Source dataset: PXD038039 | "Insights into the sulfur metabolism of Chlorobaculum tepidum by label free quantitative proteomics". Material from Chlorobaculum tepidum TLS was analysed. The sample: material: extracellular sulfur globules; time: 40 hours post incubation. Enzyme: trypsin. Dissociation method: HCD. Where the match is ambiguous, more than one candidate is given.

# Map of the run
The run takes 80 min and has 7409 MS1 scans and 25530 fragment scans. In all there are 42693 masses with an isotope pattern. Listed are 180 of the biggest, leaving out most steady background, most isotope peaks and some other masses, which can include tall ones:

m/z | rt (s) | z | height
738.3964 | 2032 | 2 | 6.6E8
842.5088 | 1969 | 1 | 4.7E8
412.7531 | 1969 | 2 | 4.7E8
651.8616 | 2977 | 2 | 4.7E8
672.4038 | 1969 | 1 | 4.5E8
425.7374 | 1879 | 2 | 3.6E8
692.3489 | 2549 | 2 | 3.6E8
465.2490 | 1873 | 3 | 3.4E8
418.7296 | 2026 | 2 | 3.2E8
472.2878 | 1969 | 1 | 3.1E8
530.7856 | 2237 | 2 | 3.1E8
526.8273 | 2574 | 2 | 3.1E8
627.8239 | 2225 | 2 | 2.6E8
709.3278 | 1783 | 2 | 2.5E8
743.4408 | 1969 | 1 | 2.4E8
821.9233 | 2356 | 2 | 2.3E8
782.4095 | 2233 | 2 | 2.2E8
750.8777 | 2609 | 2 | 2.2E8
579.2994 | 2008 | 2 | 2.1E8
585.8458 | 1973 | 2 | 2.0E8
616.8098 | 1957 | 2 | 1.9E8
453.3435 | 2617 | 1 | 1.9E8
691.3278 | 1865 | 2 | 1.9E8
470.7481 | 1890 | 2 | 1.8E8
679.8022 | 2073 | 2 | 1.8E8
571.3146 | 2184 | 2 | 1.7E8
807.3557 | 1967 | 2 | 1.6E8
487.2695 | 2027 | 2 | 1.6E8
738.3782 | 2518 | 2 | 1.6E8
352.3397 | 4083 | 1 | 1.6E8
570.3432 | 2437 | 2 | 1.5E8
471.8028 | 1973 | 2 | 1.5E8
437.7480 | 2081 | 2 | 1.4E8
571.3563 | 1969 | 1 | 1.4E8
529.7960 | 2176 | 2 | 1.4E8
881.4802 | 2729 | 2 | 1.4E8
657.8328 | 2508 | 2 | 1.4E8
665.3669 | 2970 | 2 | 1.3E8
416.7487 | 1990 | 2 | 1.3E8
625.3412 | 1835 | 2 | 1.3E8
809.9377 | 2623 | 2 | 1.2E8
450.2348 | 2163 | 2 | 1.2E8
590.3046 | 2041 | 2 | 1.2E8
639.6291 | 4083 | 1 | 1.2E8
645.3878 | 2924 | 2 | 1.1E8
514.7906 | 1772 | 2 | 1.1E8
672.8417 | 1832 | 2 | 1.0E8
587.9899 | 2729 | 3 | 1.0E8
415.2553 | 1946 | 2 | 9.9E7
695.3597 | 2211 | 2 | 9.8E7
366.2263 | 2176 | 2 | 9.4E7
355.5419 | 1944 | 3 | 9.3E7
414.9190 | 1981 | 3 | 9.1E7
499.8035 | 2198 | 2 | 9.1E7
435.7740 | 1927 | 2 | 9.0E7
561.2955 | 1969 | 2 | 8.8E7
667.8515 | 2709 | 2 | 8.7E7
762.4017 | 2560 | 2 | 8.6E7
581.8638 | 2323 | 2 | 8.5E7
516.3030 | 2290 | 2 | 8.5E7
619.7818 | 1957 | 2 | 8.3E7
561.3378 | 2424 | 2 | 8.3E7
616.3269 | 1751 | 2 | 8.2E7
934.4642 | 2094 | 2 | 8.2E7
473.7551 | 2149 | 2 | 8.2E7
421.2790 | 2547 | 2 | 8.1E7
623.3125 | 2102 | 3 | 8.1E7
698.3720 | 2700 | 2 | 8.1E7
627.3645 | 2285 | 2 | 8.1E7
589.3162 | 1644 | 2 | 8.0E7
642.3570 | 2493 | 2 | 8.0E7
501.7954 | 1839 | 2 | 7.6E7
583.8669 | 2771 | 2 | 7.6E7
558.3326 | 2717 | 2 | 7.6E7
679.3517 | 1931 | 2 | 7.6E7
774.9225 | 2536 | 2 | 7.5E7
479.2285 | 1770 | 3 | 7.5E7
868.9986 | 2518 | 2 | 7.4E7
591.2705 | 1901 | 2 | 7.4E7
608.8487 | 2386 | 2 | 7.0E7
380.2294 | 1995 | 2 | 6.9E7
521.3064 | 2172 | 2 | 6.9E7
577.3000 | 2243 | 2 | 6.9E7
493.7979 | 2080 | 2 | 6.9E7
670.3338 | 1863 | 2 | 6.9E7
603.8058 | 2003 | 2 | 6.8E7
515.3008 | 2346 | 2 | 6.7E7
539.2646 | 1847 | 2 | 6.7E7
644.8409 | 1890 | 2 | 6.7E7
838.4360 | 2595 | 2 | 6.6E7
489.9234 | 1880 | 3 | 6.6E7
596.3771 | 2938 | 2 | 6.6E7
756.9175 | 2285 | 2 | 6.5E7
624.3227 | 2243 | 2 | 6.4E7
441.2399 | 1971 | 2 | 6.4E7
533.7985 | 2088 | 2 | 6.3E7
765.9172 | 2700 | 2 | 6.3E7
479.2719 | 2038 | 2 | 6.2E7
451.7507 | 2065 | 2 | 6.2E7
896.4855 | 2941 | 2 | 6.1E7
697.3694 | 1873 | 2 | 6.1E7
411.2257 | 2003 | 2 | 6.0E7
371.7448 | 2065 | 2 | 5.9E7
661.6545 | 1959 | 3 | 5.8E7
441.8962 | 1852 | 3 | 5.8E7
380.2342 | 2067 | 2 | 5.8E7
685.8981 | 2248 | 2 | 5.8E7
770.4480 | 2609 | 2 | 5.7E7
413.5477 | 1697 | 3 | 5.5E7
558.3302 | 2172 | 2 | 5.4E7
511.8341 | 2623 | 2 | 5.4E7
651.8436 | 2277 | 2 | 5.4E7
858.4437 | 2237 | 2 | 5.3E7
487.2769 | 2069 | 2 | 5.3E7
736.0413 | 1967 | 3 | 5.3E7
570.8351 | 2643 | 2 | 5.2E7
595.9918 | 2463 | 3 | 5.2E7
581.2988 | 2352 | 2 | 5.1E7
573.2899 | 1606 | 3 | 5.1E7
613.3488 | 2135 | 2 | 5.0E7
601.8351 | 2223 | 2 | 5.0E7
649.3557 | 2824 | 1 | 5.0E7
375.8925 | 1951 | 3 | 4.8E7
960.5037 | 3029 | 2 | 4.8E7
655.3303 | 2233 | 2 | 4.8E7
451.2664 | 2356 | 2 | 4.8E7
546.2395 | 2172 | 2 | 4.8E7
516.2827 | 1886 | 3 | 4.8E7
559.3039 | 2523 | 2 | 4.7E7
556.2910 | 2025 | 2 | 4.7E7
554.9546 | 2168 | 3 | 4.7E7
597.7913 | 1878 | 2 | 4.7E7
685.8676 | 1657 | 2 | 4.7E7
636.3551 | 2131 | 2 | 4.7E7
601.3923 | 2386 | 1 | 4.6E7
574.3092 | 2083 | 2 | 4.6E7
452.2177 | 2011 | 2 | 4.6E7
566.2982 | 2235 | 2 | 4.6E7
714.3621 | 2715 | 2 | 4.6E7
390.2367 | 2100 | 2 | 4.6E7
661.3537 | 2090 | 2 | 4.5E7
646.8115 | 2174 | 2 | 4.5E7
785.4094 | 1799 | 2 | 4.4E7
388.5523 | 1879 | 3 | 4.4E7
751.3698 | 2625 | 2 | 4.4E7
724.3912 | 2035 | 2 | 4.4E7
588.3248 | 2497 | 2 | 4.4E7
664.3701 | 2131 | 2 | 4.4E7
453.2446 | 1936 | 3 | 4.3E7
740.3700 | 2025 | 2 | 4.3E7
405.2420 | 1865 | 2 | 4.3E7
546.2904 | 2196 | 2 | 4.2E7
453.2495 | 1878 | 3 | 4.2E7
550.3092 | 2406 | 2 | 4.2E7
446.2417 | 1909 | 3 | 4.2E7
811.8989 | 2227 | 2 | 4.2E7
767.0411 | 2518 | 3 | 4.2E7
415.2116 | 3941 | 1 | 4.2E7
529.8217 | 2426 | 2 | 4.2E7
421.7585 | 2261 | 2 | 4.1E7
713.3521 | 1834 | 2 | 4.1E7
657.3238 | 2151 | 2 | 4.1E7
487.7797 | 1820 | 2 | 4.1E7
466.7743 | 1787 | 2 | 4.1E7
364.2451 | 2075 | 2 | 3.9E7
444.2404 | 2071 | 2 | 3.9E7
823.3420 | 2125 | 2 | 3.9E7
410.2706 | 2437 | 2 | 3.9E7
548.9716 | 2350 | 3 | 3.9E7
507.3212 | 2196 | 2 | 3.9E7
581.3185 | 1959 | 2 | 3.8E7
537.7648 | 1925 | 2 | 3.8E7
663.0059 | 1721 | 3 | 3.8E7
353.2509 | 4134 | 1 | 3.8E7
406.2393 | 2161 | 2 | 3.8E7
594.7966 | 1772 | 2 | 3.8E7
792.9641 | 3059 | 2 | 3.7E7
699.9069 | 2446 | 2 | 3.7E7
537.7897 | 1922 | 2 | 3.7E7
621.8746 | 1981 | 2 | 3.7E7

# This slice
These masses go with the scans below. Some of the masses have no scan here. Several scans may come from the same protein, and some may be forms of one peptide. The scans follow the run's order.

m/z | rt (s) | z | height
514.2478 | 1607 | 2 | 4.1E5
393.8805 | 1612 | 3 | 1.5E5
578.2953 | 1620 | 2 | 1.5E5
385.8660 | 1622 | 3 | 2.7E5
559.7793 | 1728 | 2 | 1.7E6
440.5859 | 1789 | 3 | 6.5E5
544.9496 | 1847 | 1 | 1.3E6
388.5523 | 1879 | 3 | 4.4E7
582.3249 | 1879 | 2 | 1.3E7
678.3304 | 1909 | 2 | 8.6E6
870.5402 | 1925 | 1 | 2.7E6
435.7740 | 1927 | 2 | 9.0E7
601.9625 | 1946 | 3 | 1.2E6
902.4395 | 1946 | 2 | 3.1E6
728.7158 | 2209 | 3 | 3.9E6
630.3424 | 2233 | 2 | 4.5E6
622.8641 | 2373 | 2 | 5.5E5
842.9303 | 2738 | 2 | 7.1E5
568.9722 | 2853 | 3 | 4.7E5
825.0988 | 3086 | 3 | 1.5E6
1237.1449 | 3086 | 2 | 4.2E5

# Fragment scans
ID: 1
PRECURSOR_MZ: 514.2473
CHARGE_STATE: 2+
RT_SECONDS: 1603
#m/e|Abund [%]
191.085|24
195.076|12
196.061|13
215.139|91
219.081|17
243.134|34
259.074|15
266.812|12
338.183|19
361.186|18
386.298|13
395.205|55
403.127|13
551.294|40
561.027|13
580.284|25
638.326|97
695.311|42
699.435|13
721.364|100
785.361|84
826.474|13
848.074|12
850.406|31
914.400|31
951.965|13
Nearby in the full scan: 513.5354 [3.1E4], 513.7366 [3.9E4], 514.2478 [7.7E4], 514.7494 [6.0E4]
Call: LEM[+15.9949]SGVGYR - near certain, 99%
Ions assigned:
* 338.183 = y2 +YR
* 395.205 = y3 +G
* 551.294 = y5 +GV
* 638.326 = y6 +S
* 785.361 = y7 +M[+15.9949]
* 914.400 = y8 +E
* 243.134 = b2 +LE
* 721.364 = y7-CH4SO
* 850.406 = y8-CH4SO
* 215.139 = a2

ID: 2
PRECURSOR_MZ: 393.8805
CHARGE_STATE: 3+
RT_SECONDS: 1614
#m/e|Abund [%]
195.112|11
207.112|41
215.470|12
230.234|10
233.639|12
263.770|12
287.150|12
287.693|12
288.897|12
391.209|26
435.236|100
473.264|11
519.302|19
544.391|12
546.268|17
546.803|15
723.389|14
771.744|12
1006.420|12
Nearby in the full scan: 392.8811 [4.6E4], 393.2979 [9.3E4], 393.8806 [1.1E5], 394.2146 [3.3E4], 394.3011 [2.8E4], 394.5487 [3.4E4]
Call: SFRKPEPYR - near certain, 99%
Ions assigned:
* 435.236 = y3 +PYR
* 473.264 = y7++
* 546.803 = y8++ +F
* 391.209 = b3 +SFR
* 519.302 = b4 +K
* 546.268 = y4-H2O
* 207.112 = a2

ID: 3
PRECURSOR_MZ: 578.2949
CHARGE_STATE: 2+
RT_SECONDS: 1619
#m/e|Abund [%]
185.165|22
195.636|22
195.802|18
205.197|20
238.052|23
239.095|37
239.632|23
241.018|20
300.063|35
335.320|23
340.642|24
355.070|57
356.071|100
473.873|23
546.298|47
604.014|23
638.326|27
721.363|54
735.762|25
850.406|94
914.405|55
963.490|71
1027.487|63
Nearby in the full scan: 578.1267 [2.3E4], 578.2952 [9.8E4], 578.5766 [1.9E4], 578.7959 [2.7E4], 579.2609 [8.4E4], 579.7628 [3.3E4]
Call: KLEM[+15.9949]SGVGYR - very likely, 90%
Ions assigned:
* 638.326 = y6
* 914.405 = y8 +EM[+15.9949]
* 1027.487 = y9 +L
* 721.363 = y7-CH4SO
* 850.406 = y8-CH4SO
* 963.490 = y9-CH4SO
* 546.298 = prec-CH4SO++

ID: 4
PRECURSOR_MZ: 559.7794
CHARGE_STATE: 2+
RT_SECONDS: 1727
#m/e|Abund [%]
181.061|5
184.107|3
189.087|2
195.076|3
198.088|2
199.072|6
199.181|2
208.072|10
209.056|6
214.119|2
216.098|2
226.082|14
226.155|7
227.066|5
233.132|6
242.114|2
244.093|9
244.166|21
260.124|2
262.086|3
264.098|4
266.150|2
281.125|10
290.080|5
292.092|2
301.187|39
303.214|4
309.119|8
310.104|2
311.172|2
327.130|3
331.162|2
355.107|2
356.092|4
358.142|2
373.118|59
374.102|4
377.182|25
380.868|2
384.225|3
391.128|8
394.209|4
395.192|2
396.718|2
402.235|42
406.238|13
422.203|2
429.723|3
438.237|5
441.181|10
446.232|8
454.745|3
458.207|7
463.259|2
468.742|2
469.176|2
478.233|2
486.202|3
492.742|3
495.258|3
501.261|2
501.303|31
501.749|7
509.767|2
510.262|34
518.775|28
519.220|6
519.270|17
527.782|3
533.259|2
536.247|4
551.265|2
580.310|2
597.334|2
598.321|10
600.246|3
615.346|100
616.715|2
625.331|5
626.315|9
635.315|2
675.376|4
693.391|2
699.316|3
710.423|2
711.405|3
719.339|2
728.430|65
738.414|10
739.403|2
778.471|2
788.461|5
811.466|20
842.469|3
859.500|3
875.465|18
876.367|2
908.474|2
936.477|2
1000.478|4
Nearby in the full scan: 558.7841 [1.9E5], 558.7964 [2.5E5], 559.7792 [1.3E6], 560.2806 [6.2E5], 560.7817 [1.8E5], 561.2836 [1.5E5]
Call: ENM[+15.9949]INVTGPK - near certain, 99%
Ions assigned:
* 244.166 = y2 +PK
* 301.187 = y3 +G
* 402.235 = y4 +T
* 501.303 = y5 +V
* 615.346 = y6 +N
* 728.430 = y7 +I
* 875.465 = y8 +M[+15.9949]
* 438.237 = y8++
* 495.258 = y9++ +N
* 244.093 = b2 +EN
* 391.128 = b3 +M[+15.9949]
* 226.155 = y2-H2O
* 384.225 = y4-H2O
* 597.334 = y6-H2O
* 598.321 = y6-NH3
* 710.423 = y7-H2O
* 711.405 = y7-NH3
* 811.466 = y8-CH4SO
* 406.238 = y8-CH4SO++
* 429.723 = y8-NH3++
* 463.259 = y9-CH4SO++
* 226.082 = b2-H2O
* 227.066 = b2-NH3
* 327.130 = b3-CH4SO
* 373.118 = b3-H2O
* 374.102 = b3-NH3
* 486.202 = b4-H2O
* 600.246 = b5-H2O
* 699.316 = b6-H2O
* 216.098 = a2
* 527.782 = prec-CH4SO++
* 551.265 = prec-NH3++
* 214.119 = internal NV
* 262.086 = internal NM[+15.9949]

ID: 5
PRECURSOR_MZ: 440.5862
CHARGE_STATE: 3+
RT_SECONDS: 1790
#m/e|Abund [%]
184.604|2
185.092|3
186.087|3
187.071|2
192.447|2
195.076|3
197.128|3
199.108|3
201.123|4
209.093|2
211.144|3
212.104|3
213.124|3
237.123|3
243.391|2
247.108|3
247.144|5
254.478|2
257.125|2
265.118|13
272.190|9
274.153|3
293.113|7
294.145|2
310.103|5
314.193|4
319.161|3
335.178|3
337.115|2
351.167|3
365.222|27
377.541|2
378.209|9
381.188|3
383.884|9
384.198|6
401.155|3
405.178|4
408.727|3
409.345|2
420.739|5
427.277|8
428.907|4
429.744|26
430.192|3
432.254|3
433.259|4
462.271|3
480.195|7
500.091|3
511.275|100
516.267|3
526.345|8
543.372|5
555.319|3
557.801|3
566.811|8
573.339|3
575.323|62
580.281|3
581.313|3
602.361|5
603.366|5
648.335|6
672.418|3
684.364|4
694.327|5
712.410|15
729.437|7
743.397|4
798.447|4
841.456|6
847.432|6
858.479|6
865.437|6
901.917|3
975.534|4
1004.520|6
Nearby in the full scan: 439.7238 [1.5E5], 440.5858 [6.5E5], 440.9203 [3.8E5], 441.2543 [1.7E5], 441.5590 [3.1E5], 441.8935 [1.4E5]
Call: GIKYEGEVIRR - near certain, 99%
Ions assigned:
* 543.372 = y4
* 272.190 = y4++
* 672.418 = y5 +E
* 729.437 = y6 +G
* 365.222 = y6++
* 858.479 = y7 +E
* 429.744 = y7++
* 511.275 = y8++ +Y
* 575.323 = y9++ +K
* 383.884 = y9+++
* 462.271 = b4
* 648.335 = b6 +EG
* 314.193 = y2-NH3
* 427.277 = y3-NH3
* 526.345 = y4-NH3
* 712.410 = y6-NH3
* 841.456 = y7-NH3
* 420.739 = y7-H2O++
* 1004.520 = y8-NH3
* 566.811 = y9-NH3++
* 187.071 = internal EG
* 265.118 = internal YE-CO
* 293.113 = internal YE

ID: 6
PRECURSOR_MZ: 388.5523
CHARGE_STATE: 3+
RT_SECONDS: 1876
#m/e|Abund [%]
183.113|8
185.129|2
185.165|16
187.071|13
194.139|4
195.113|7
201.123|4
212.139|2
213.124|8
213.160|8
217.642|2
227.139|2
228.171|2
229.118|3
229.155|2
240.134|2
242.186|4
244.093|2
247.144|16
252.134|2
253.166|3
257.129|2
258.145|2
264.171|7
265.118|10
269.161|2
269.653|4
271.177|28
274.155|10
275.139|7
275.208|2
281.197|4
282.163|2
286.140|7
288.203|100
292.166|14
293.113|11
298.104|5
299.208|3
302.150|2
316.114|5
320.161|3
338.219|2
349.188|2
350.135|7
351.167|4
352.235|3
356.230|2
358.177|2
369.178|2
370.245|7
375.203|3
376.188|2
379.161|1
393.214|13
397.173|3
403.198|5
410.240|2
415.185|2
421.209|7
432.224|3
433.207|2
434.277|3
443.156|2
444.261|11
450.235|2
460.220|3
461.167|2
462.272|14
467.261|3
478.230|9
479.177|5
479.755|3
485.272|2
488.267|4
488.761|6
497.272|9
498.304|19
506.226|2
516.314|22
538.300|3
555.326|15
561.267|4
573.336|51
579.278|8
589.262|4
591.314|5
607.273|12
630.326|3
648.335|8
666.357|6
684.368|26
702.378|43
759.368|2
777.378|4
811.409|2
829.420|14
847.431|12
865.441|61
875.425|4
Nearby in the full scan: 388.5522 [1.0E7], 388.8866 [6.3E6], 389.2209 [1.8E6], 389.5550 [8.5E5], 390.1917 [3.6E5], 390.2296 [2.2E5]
Compared with scan 5, the neutral mass is about 156.10 Da lighter. Recurring here: that scan's b4 and b6. Shifted by that mass, divided by the ion's charge: that scan's y4++ to 194.139 (y3++ here), y5 to 516.314 (y4 here), y6 to 573.336 (y5 here), y7 to 702.378 (y6 here), y9++ to 497.272 (y8++ here).
Call: GIKYEGEVIR - near certain, 99%
Ions assigned:
* 288.203 = y2 +IR
* 194.139 = y3++ +V
* 516.314 = y4 +E
* 573.336 = y5 +G
* 702.378 = y6 +E
* 865.441 = y7 +Y
* 497.272 = y8++ +K
* 299.208 = b3 +GIK
* 462.272 = b4 +Y
* 591.314 = b5 +E
* 648.335 = b6 +G
* 777.378 = b7 +E
* 271.177 = y2-NH3
* 370.245 = y3-NH3
* 498.304 = y4-H2O
* 555.326 = y5-H2O
* 684.368 = y6-H2O
* 847.431 = y7-H2O
* 488.267 = y8-H2O++
* 488.761 = y8-NH3++
* 281.197 = b3-H2O
* 444.261 = b4-H2O
* 630.326 = b6-H2O
* 759.368 = b7-H2O
* 434.277 = a4
* 185.165 = internal VI-CO
* 187.071 = internal EG
* 201.123 = internal EV-CO
* 213.160 = internal VI
* 229.118 = internal EV
* 242.186 = internal IK
* 264.171 = internal KY-CO
* 265.118 = internal YE-CO
* 286.140 = internal GEV
* 292.166 = internal KY
* 293.113 = internal YE
* 298.104 = internal EGE-H2O
* 316.114 = internal EGE
* 350.135 = internal YEG
* 403.198 = internal KYE-H2O
* 415.185 = internal EGEV
* 421.209 = internal KYE
* 478.230 = internal KYEG
* 479.177 = internal YEGE

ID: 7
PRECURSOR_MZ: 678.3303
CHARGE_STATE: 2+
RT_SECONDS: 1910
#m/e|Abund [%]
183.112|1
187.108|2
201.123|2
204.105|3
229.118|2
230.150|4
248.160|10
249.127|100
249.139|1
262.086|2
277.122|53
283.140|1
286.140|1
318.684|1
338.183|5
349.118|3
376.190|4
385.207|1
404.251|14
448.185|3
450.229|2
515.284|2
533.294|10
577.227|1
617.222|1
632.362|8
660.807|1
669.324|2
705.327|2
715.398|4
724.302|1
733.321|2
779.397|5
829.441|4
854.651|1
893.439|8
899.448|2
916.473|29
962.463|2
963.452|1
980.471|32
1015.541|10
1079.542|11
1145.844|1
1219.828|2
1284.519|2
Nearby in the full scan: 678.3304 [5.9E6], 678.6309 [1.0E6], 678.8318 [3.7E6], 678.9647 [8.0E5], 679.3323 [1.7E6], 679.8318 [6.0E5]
Call: M[+31.9898]LVSNM[+15.9949]VEGVTK - very likely, 85%
Ions assigned:
* 248.160 = y2 +TK
* 404.251 = y4 +GV
* 533.294 = y5 +E
* 632.362 = y6 +V
* 779.397 = y7 +M[+15.9949]
* 893.439 = y8 +N
* 980.471 = y9 +S
* 1079.542 = y10 +V
* 277.122 = b2 +M[+31.9898]L
* 376.190 = b3 +V
* 724.302 = b6 +SNM[+15.9949]
* 230.150 = y2-H2O
* 515.284 = y5-H2O
* 715.398 = y7-CH4SO
* 829.441 = y8-CH4SO
* 916.473 = y9-CH4SO
* 962.463 = y9-H2O
* 963.452 = y9-NH3
* 1015.541 = y10-CH4SO
* 249.127 = a2
* 669.324 = prec-H2O++
* 183.112 = internal VT-H2O
* 187.108 = internal VS
* 201.123 = internal VT
* 229.118 = internal VE
* 262.086 = internal NM[+15.9949]
* 286.140 = internal VEG
* 349.118 = internal SNM[+15.9949]
* 385.207 = internal VEGV
* 448.185 = internal VSNM[+15.9949]

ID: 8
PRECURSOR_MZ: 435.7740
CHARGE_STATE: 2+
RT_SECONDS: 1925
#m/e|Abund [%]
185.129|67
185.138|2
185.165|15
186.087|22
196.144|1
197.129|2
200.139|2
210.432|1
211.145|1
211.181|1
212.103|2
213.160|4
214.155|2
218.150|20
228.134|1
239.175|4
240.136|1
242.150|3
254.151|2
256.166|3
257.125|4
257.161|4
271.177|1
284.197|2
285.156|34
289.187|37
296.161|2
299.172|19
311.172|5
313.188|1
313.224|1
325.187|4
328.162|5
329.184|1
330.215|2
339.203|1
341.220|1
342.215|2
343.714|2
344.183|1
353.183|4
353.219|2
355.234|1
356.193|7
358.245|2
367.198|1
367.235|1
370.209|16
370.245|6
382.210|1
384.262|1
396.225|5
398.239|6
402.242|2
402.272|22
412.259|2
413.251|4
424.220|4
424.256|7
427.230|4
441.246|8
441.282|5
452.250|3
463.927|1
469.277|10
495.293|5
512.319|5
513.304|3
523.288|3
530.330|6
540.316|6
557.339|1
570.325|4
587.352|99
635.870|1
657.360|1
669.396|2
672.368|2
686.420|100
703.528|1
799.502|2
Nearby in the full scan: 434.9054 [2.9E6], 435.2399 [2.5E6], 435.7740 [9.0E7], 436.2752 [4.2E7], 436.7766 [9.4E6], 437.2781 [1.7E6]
Call: ALVGQIAAK - near certain, 99%
Ions assigned:
* 218.150 = y2 +AK
* 289.187 = y3 +A
* 402.272 = y4 +I
* 530.330 = y5 +Q
* 587.352 = y6 +G
* 686.420 = y7 +V
* 343.714 = y7++
* 799.502 = y8 +L
* 185.129 = b2 +AL
* 284.197 = b3 +V
* 341.220 = b4 +G
* 469.277 = b5 +Q
* 200.139 = y2-H2O
* 271.177 = y3-H2O
* 384.262 = y4-H2O
* 513.304 = y5-NH3
* 570.325 = y6-NH3
* 669.396 = y7-NH3
* 452.250 = b5-NH3
* 313.224 = a4
* 441.282 = a5
* 185.165 = internal LV-CO
* 186.087 = internal GQ
* 213.160 = internal LV
* 214.155 = internal QI-CO
* 242.150 = internal QI
* 256.166 = internal IAA
* 285.156 = internal VGQ
* 299.172 = internal GQI
* 313.188 = internal QIA
* 370.209 = internal GQIA
* 398.239 = internal LVGQ

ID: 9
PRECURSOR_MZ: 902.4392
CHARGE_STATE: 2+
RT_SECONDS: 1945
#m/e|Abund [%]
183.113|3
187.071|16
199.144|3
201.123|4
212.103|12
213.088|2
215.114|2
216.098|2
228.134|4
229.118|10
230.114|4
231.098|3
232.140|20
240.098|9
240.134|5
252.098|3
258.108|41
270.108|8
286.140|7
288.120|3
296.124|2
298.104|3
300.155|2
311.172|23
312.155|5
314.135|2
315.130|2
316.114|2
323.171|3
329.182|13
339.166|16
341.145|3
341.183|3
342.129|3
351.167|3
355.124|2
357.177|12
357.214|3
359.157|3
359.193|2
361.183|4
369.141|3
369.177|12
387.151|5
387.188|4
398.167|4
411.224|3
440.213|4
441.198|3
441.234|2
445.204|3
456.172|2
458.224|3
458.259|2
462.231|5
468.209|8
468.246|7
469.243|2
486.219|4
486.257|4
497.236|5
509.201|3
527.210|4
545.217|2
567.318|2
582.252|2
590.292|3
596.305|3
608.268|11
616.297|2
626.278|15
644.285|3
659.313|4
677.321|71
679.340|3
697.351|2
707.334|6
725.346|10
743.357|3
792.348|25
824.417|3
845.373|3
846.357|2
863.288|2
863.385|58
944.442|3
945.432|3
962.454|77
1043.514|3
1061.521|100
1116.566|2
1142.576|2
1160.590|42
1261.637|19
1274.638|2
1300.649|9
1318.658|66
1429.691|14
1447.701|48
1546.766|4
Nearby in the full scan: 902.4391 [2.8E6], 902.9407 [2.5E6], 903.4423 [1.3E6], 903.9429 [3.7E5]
Call: EGAVEGTVVVADSQTEGR - near certain, 99%
Ions assigned:
* 232.140 = y2 +GR
* 361.183 = y3 +E
* 462.231 = y4 +T
* 590.292 = y5 +Q
* 677.321 = y6 +S
* 792.348 = y7 +D
* 863.385 = y8 +A
* 962.454 = y9 +V
* 1061.521 = y10 +V
* 1160.590 = y11 +V
* 1261.637 = y12 +T
* 1318.658 = y13 +G
* 1447.701 = y14 +E
* 1546.766 = y15 +V
* 187.071 = b2 +EG
* 258.108 = b3 +A
* 357.177 = b4 +V
* 486.219 = b5 +E
* 644.285 = b7 +GT
* 743.357 = b8 +V
* 215.114 = y2-NH3
* 445.204 = y4-NH3
* 659.313 = y6-H2O
* 845.373 = y8-H2O
* 846.357 = y8-NH3
* 944.442 = y9-H2O
* 945.432 = y9-NH3
* 1043.514 = y10-H2O
* 1142.576 = y11-H2O
* 1300.649 = y13-H2O
* 1429.691 = y14-H2O
* 240.098 = b3-H2O
* 339.166 = b4-H2O
* 468.209 = b5-H2O
* 626.278 = b7-H2O
* 725.346 = b8-H2O
* 824.417 = b9-H2O
* 230.114 = a3
* 329.182 = a4
* 458.224 = a5
* 616.297 = a7
* 183.113 = internal TV-H2O
* 199.144 = internal VV
* 201.123 = internal TV
* 213.088 = internal TE-H2O
* 216.098 = internal SQ
* 228.134 = internal GAV
* 229.118 = internal VE
* 231.098 = internal TE
* 270.108 = internal EGT-H2O
* 286.140 = internal VEG
* 288.120 = internal EGT
* 300.155 = internal AVE
* 341.145 = internal QTE-H2O
* 357.214 = internal GTVV
* 359.157 = internal QTE
* 387.188 = internal VEGT

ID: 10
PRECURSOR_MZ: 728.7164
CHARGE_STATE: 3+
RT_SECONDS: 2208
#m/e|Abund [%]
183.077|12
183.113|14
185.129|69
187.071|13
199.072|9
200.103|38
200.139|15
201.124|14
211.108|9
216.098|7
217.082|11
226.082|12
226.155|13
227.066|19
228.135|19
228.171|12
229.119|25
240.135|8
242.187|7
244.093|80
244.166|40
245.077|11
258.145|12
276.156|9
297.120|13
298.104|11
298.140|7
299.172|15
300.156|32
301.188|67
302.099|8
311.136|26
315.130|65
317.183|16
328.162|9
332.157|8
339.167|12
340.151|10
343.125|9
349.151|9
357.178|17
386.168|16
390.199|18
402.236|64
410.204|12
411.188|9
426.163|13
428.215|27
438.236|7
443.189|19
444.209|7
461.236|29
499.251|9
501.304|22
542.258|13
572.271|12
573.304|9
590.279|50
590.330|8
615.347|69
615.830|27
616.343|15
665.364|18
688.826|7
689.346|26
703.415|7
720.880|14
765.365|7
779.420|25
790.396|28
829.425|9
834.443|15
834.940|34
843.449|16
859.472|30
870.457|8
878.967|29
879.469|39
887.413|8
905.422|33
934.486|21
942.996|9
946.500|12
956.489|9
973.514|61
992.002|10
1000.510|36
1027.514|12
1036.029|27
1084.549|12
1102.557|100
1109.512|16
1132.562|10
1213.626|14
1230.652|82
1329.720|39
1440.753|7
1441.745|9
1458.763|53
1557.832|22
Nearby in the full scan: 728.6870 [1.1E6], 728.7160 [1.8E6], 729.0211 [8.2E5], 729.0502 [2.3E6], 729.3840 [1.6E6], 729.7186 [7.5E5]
Compared with scan 4, the neutral mass is about 1065.58 Da heavier. Recurring here: scan 4's y2, y3, y4, y5 and y6.
Call: LADQAQVEVKENMINVTGPK - near certain, 99%
Ions assigned:
* 244.166 = y2 +PK
* 301.188 = y3 +G
* 402.236 = y4 +T
* 501.304 = y5 +V
* 615.347 = y6 +N
* 859.472 = y8 +MI
* 973.514 = y9 +N
* 1102.557 = y10 +E
* 1230.652 = y11 +K
* 615.830 = y11++
* 1329.720 = y12 +V
* 665.364 = y12++
* 1458.763 = y13 +E
* 1557.832 = y14 +V
* 779.420 = y14++
* 843.449 = y15++ +Q
* 878.967 = y16++ +A
* 942.996 = y17++ +Q
* 1000.510 = y18++ +D
* 1036.029 = y19++ +A
* 185.129 = b2 +LA
* 300.156 = b3 +D
* 428.215 = b4 +Q
* 499.251 = b5 +A
* 226.155 = y2-H2O
* 299.172 = y6-H2O++
* 956.489 = y9-NH3
* 1084.549 = y10-H2O
* 1213.626 = y11-NH3
* 1440.753 = y13-H2O
* 1441.745 = y13-NH3
* 720.880 = y13-H2O++
* 834.443 = y15-H2O++
* 834.940 = y15-NH3++
* 870.457 = y16-NH3++
* 934.486 = y17-NH3++
* 992.002 = y18-NH3++
* 1027.514 = y19-NH3++
* 410.204 = b4-H2O
* 411.188 = b4-NH3
* 183.113 = internal VT-H2O
* 187.071 = internal AD
* 200.103 = internal QA
* 200.139 = internal QV-CO
* 201.124 = internal VT
* 211.108 = internal VE-H2O
* 216.098 = internal DQ-CO
* 228.135 = internal QV
* 228.171 = internal VK
* 229.119 = internal VE
* 240.135 = internal KE-H2O
* 244.093 = internal DQ
* 258.145 = internal KE
* 315.130 = internal ADQ
* 328.162 = internal QAQ
* 339.167 = internal QVE-H2O
* 357.178 = internal QVE
* 386.168 = internal ADQA
* 443.189 = internal DQAQ
* 879.469 = y16++ M+1

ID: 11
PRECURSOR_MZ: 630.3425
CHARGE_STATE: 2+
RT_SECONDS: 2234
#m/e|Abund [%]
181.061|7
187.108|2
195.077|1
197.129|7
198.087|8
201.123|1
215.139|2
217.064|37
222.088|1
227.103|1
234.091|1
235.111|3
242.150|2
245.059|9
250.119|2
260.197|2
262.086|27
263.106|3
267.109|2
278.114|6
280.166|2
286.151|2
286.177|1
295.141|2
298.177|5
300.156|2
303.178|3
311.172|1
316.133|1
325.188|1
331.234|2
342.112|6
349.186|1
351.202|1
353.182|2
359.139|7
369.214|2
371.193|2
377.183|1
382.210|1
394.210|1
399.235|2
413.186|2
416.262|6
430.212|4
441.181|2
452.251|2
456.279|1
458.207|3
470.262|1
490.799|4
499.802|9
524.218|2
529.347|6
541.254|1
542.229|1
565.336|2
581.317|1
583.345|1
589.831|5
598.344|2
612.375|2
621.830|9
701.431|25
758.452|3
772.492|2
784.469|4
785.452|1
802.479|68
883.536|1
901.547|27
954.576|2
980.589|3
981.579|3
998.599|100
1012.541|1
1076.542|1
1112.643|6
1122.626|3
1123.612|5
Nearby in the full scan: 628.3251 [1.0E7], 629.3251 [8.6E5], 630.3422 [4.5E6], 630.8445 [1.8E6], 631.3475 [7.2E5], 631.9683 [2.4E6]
Call: M[+15.9949]NPVTATILQR - near certain, 99%
Ions assigned:
* 303.178 = y2 +QR
* 416.262 = y3 +L
* 529.347 = y4 +I
* 701.431 = y6 +AT
* 802.479 = y7 +T
* 901.547 = y8 +V
* 998.599 = y9 +P
* 499.802 = y9++
* 1112.643 = y10 +N
* 262.086 = b2 +M[+15.9949]N
* 359.139 = b3 +P
* 458.207 = b4 +V
* 286.151 = y2-NH3
* 399.235 = y3-NH3
* 784.469 = y7-H2O
* 785.452 = y7-NH3
* 883.536 = y8-H2O
* 980.589 = y9-H2O
* 981.579 = y9-NH3
* 490.799 = y9-H2O++
* 198.087 = b2-CH4SO
* 245.059 = b2-NH3
* 295.141 = b3-CH4SO
* 342.112 = b3-NH3
* 394.210 = b4-CH4SO
* 441.181 = b4-NH3
* 542.229 = b5-NH3
* 234.091 = a2
* 430.212 = a4
* 598.344 = prec-CH4SO++
* 621.830 = prec-NH3++
* 197.129 = internal PV
* 201.123 = internal VT
* 215.139 = internal TI
* 242.150 = internal LQ
* 280.166 = internal PVT-H2O
* 286.177 = internal ATI
* 298.177 = internal PVT
* 311.172 = internal NPV
* 369.214 = internal PVTA
* 456.279 = internal TILQ
* 470.262 = internal PVTAT
* 583.345 = internal PVTATI

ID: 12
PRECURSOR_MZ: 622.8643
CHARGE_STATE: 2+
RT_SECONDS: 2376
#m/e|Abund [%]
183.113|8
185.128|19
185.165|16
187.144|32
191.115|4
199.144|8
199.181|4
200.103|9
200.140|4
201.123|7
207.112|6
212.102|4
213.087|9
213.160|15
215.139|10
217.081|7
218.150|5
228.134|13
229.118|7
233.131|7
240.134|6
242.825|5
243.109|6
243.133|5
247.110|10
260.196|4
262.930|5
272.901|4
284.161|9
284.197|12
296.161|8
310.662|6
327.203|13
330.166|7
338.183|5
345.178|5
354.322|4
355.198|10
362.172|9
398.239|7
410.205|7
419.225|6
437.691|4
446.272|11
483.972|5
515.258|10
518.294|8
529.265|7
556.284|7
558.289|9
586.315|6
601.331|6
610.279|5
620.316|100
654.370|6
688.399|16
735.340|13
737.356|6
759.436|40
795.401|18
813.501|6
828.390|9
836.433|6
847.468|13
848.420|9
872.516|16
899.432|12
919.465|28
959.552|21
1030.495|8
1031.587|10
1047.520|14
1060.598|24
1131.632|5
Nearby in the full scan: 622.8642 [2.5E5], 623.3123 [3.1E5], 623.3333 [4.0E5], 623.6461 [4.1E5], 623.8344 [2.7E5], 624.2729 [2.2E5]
Call: IATSIAIETGLR - near certain, 99%
Ions assigned:
* 446.272 = y4
* 688.399 = y6 +IE
* 759.436 = y7 +A
* 872.516 = y8 +I
* 959.552 = y9 +S
* 1060.598 = y10 +T
* 1131.632 = y11 +A
* 185.128 = b2 +IA
* 558.289 = y5-NH3
* 355.198 = b4-H2O
Likely also present: LTDAQVGNAVAYM[+15.9949]VGQSK, charge 3, m/z 623.31; its peaks: b2 215.139, b3 330.166, y4 419.225, y5 518.294, b5 529.265, y7 828.390, y8 899.432

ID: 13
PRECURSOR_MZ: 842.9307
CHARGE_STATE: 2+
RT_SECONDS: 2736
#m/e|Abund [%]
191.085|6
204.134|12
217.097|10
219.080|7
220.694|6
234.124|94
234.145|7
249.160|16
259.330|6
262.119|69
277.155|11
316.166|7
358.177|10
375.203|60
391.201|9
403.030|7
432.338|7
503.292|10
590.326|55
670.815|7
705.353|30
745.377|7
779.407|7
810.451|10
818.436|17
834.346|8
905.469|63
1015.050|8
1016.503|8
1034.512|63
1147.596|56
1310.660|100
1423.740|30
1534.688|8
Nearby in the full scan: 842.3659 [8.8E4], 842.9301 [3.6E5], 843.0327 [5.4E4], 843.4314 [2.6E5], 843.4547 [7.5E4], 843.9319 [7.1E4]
Call: NFIYLESIDSTNLR - near certain, 99%
Ions assigned:
* 503.292 = y4
* 590.326 = y5 +S
* 705.353 = y6 +D
* 818.436 = y7 +I
* 905.469 = y8 +S
* 1034.512 = y9 +E
* 1147.596 = y10 +L
* 1310.660 = y11 +Y
* 1423.740 = y12 +I
* 262.119 = b2 +NF
* 375.203 = b3 +I
* 1016.503 = y9-H2O
* 358.177 = b3-NH3
* 234.124 = a2
* 249.160 = internal IY-CO
* 277.155 = internal IY

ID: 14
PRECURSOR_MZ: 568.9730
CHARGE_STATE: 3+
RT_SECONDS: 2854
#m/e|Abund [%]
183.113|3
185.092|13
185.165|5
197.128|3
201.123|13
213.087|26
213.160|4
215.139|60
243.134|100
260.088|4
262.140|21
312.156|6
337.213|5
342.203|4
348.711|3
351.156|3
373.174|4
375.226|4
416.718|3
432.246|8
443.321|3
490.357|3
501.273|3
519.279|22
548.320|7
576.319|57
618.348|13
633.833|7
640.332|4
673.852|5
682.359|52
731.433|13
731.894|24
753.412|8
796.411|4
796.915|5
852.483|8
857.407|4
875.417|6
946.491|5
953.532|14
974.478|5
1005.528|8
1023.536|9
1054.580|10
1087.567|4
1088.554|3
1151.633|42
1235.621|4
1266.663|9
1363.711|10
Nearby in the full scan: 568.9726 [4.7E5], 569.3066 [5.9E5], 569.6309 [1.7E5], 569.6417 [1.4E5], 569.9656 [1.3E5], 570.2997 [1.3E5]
Call: unassigned

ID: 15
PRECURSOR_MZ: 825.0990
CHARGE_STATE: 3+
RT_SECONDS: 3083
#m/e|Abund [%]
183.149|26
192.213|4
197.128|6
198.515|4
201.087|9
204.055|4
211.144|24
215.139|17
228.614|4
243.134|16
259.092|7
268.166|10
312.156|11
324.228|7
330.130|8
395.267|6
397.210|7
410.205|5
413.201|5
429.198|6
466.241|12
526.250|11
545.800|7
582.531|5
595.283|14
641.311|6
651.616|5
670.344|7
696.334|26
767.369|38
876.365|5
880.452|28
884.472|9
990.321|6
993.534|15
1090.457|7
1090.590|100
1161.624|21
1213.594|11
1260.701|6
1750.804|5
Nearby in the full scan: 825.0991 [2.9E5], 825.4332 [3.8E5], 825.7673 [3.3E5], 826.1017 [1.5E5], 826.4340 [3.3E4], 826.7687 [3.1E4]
Call: LESLTGSPVAEEVAPLLATESFGR - very likely, 90%
Ions assigned:
* 466.241 = y4
* 595.283 = y5 +E
* 696.334 = y6 +T
* 767.369 = y7 +A
* 880.452 = y8 +L
* 993.534 = y9 +L
* 1090.590 = y10 +P
* 545.800 = y10++
* 1161.624 = y11 +A
* 1260.701 = y12 +V
* 243.134 = b2 +LE
* 884.472 = b9
* 1213.594 = b12 +AEE
* 312.156 = b3-H2O
* 670.344 = b7-H2O
* 215.139 = a2
* 183.149 = internal PL-CO
* 197.128 = internal PV
* 201.087 = internal AE
* 211.144 = internal PL
* 259.092 = internal EE
* 268.166 = internal PVA
* 324.228 = internal PLL
* 330.130 = internal AEE
* 395.267 = internal APLL
* 397.210 = internal PVAE
* 429.198 = internal VAEE
* 526.250 = internal PVAEE

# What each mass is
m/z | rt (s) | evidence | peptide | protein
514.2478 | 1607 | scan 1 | LEM[+15.9949]SGVGYR | rplF
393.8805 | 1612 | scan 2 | SFRKPEPYR | rplF
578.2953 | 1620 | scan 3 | KLEM[+15.9949]SGVGYR | rplF
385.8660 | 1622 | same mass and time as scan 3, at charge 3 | KLEM[+15.9949]SGVGYR | rplF
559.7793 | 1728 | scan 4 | ENM[+15.9949]INVTGPK | rplF
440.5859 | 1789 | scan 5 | GIKYEGEVIRR | rplF
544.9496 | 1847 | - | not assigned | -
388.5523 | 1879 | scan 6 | GIKYEGEVIR | rplF
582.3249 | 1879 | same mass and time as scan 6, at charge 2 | GIKYEGEVIR | rplF
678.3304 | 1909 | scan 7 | M[+31.9898]LVSNM[+15.9949]VEGVTK | rplF
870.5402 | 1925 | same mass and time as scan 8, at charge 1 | ALVGQIAAK | rplF
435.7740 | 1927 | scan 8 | ALVGQIAAK | rplF
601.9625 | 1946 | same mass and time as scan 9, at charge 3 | EGAVEGTVVVADSQTEGR | birA
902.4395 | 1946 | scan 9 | EGAVEGTVVVADSQTEGR | birA
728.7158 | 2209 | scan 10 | LADQAQVEVKENMINVTGPK | rplF
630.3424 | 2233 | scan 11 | M[+15.9949]NPVTATILQR | birA
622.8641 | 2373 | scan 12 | IATSIAIETGLR | birA
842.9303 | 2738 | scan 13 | NFIYLESIDSTNLR | birA
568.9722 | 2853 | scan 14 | not assigned | -
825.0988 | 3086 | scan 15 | LESLTGSPVAEEVAPLLATESFGR | birA
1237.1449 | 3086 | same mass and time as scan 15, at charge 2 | LESLTGSPVAEEVAPLLATESFGR | birA

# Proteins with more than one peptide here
- Scans 1, 2, 3, 4, 5, 6, 7, 8 and 10: 9 peptides of Large ribosomal subunit protein uL6 (rplF, Q8KAI6). These scans cover residues 11-30, 70-81, 86-95, 139-147, 150-158 and 161-171 of its 179 residues.
- Scans 9, 11, 12, 13 and 15: 5 peptides of Bifunctional ligase/repressor BirA (birA, Q8KGB5). These scans cover residues 1-11, 59-96, 103-120 and 226-237 of its 333 residues.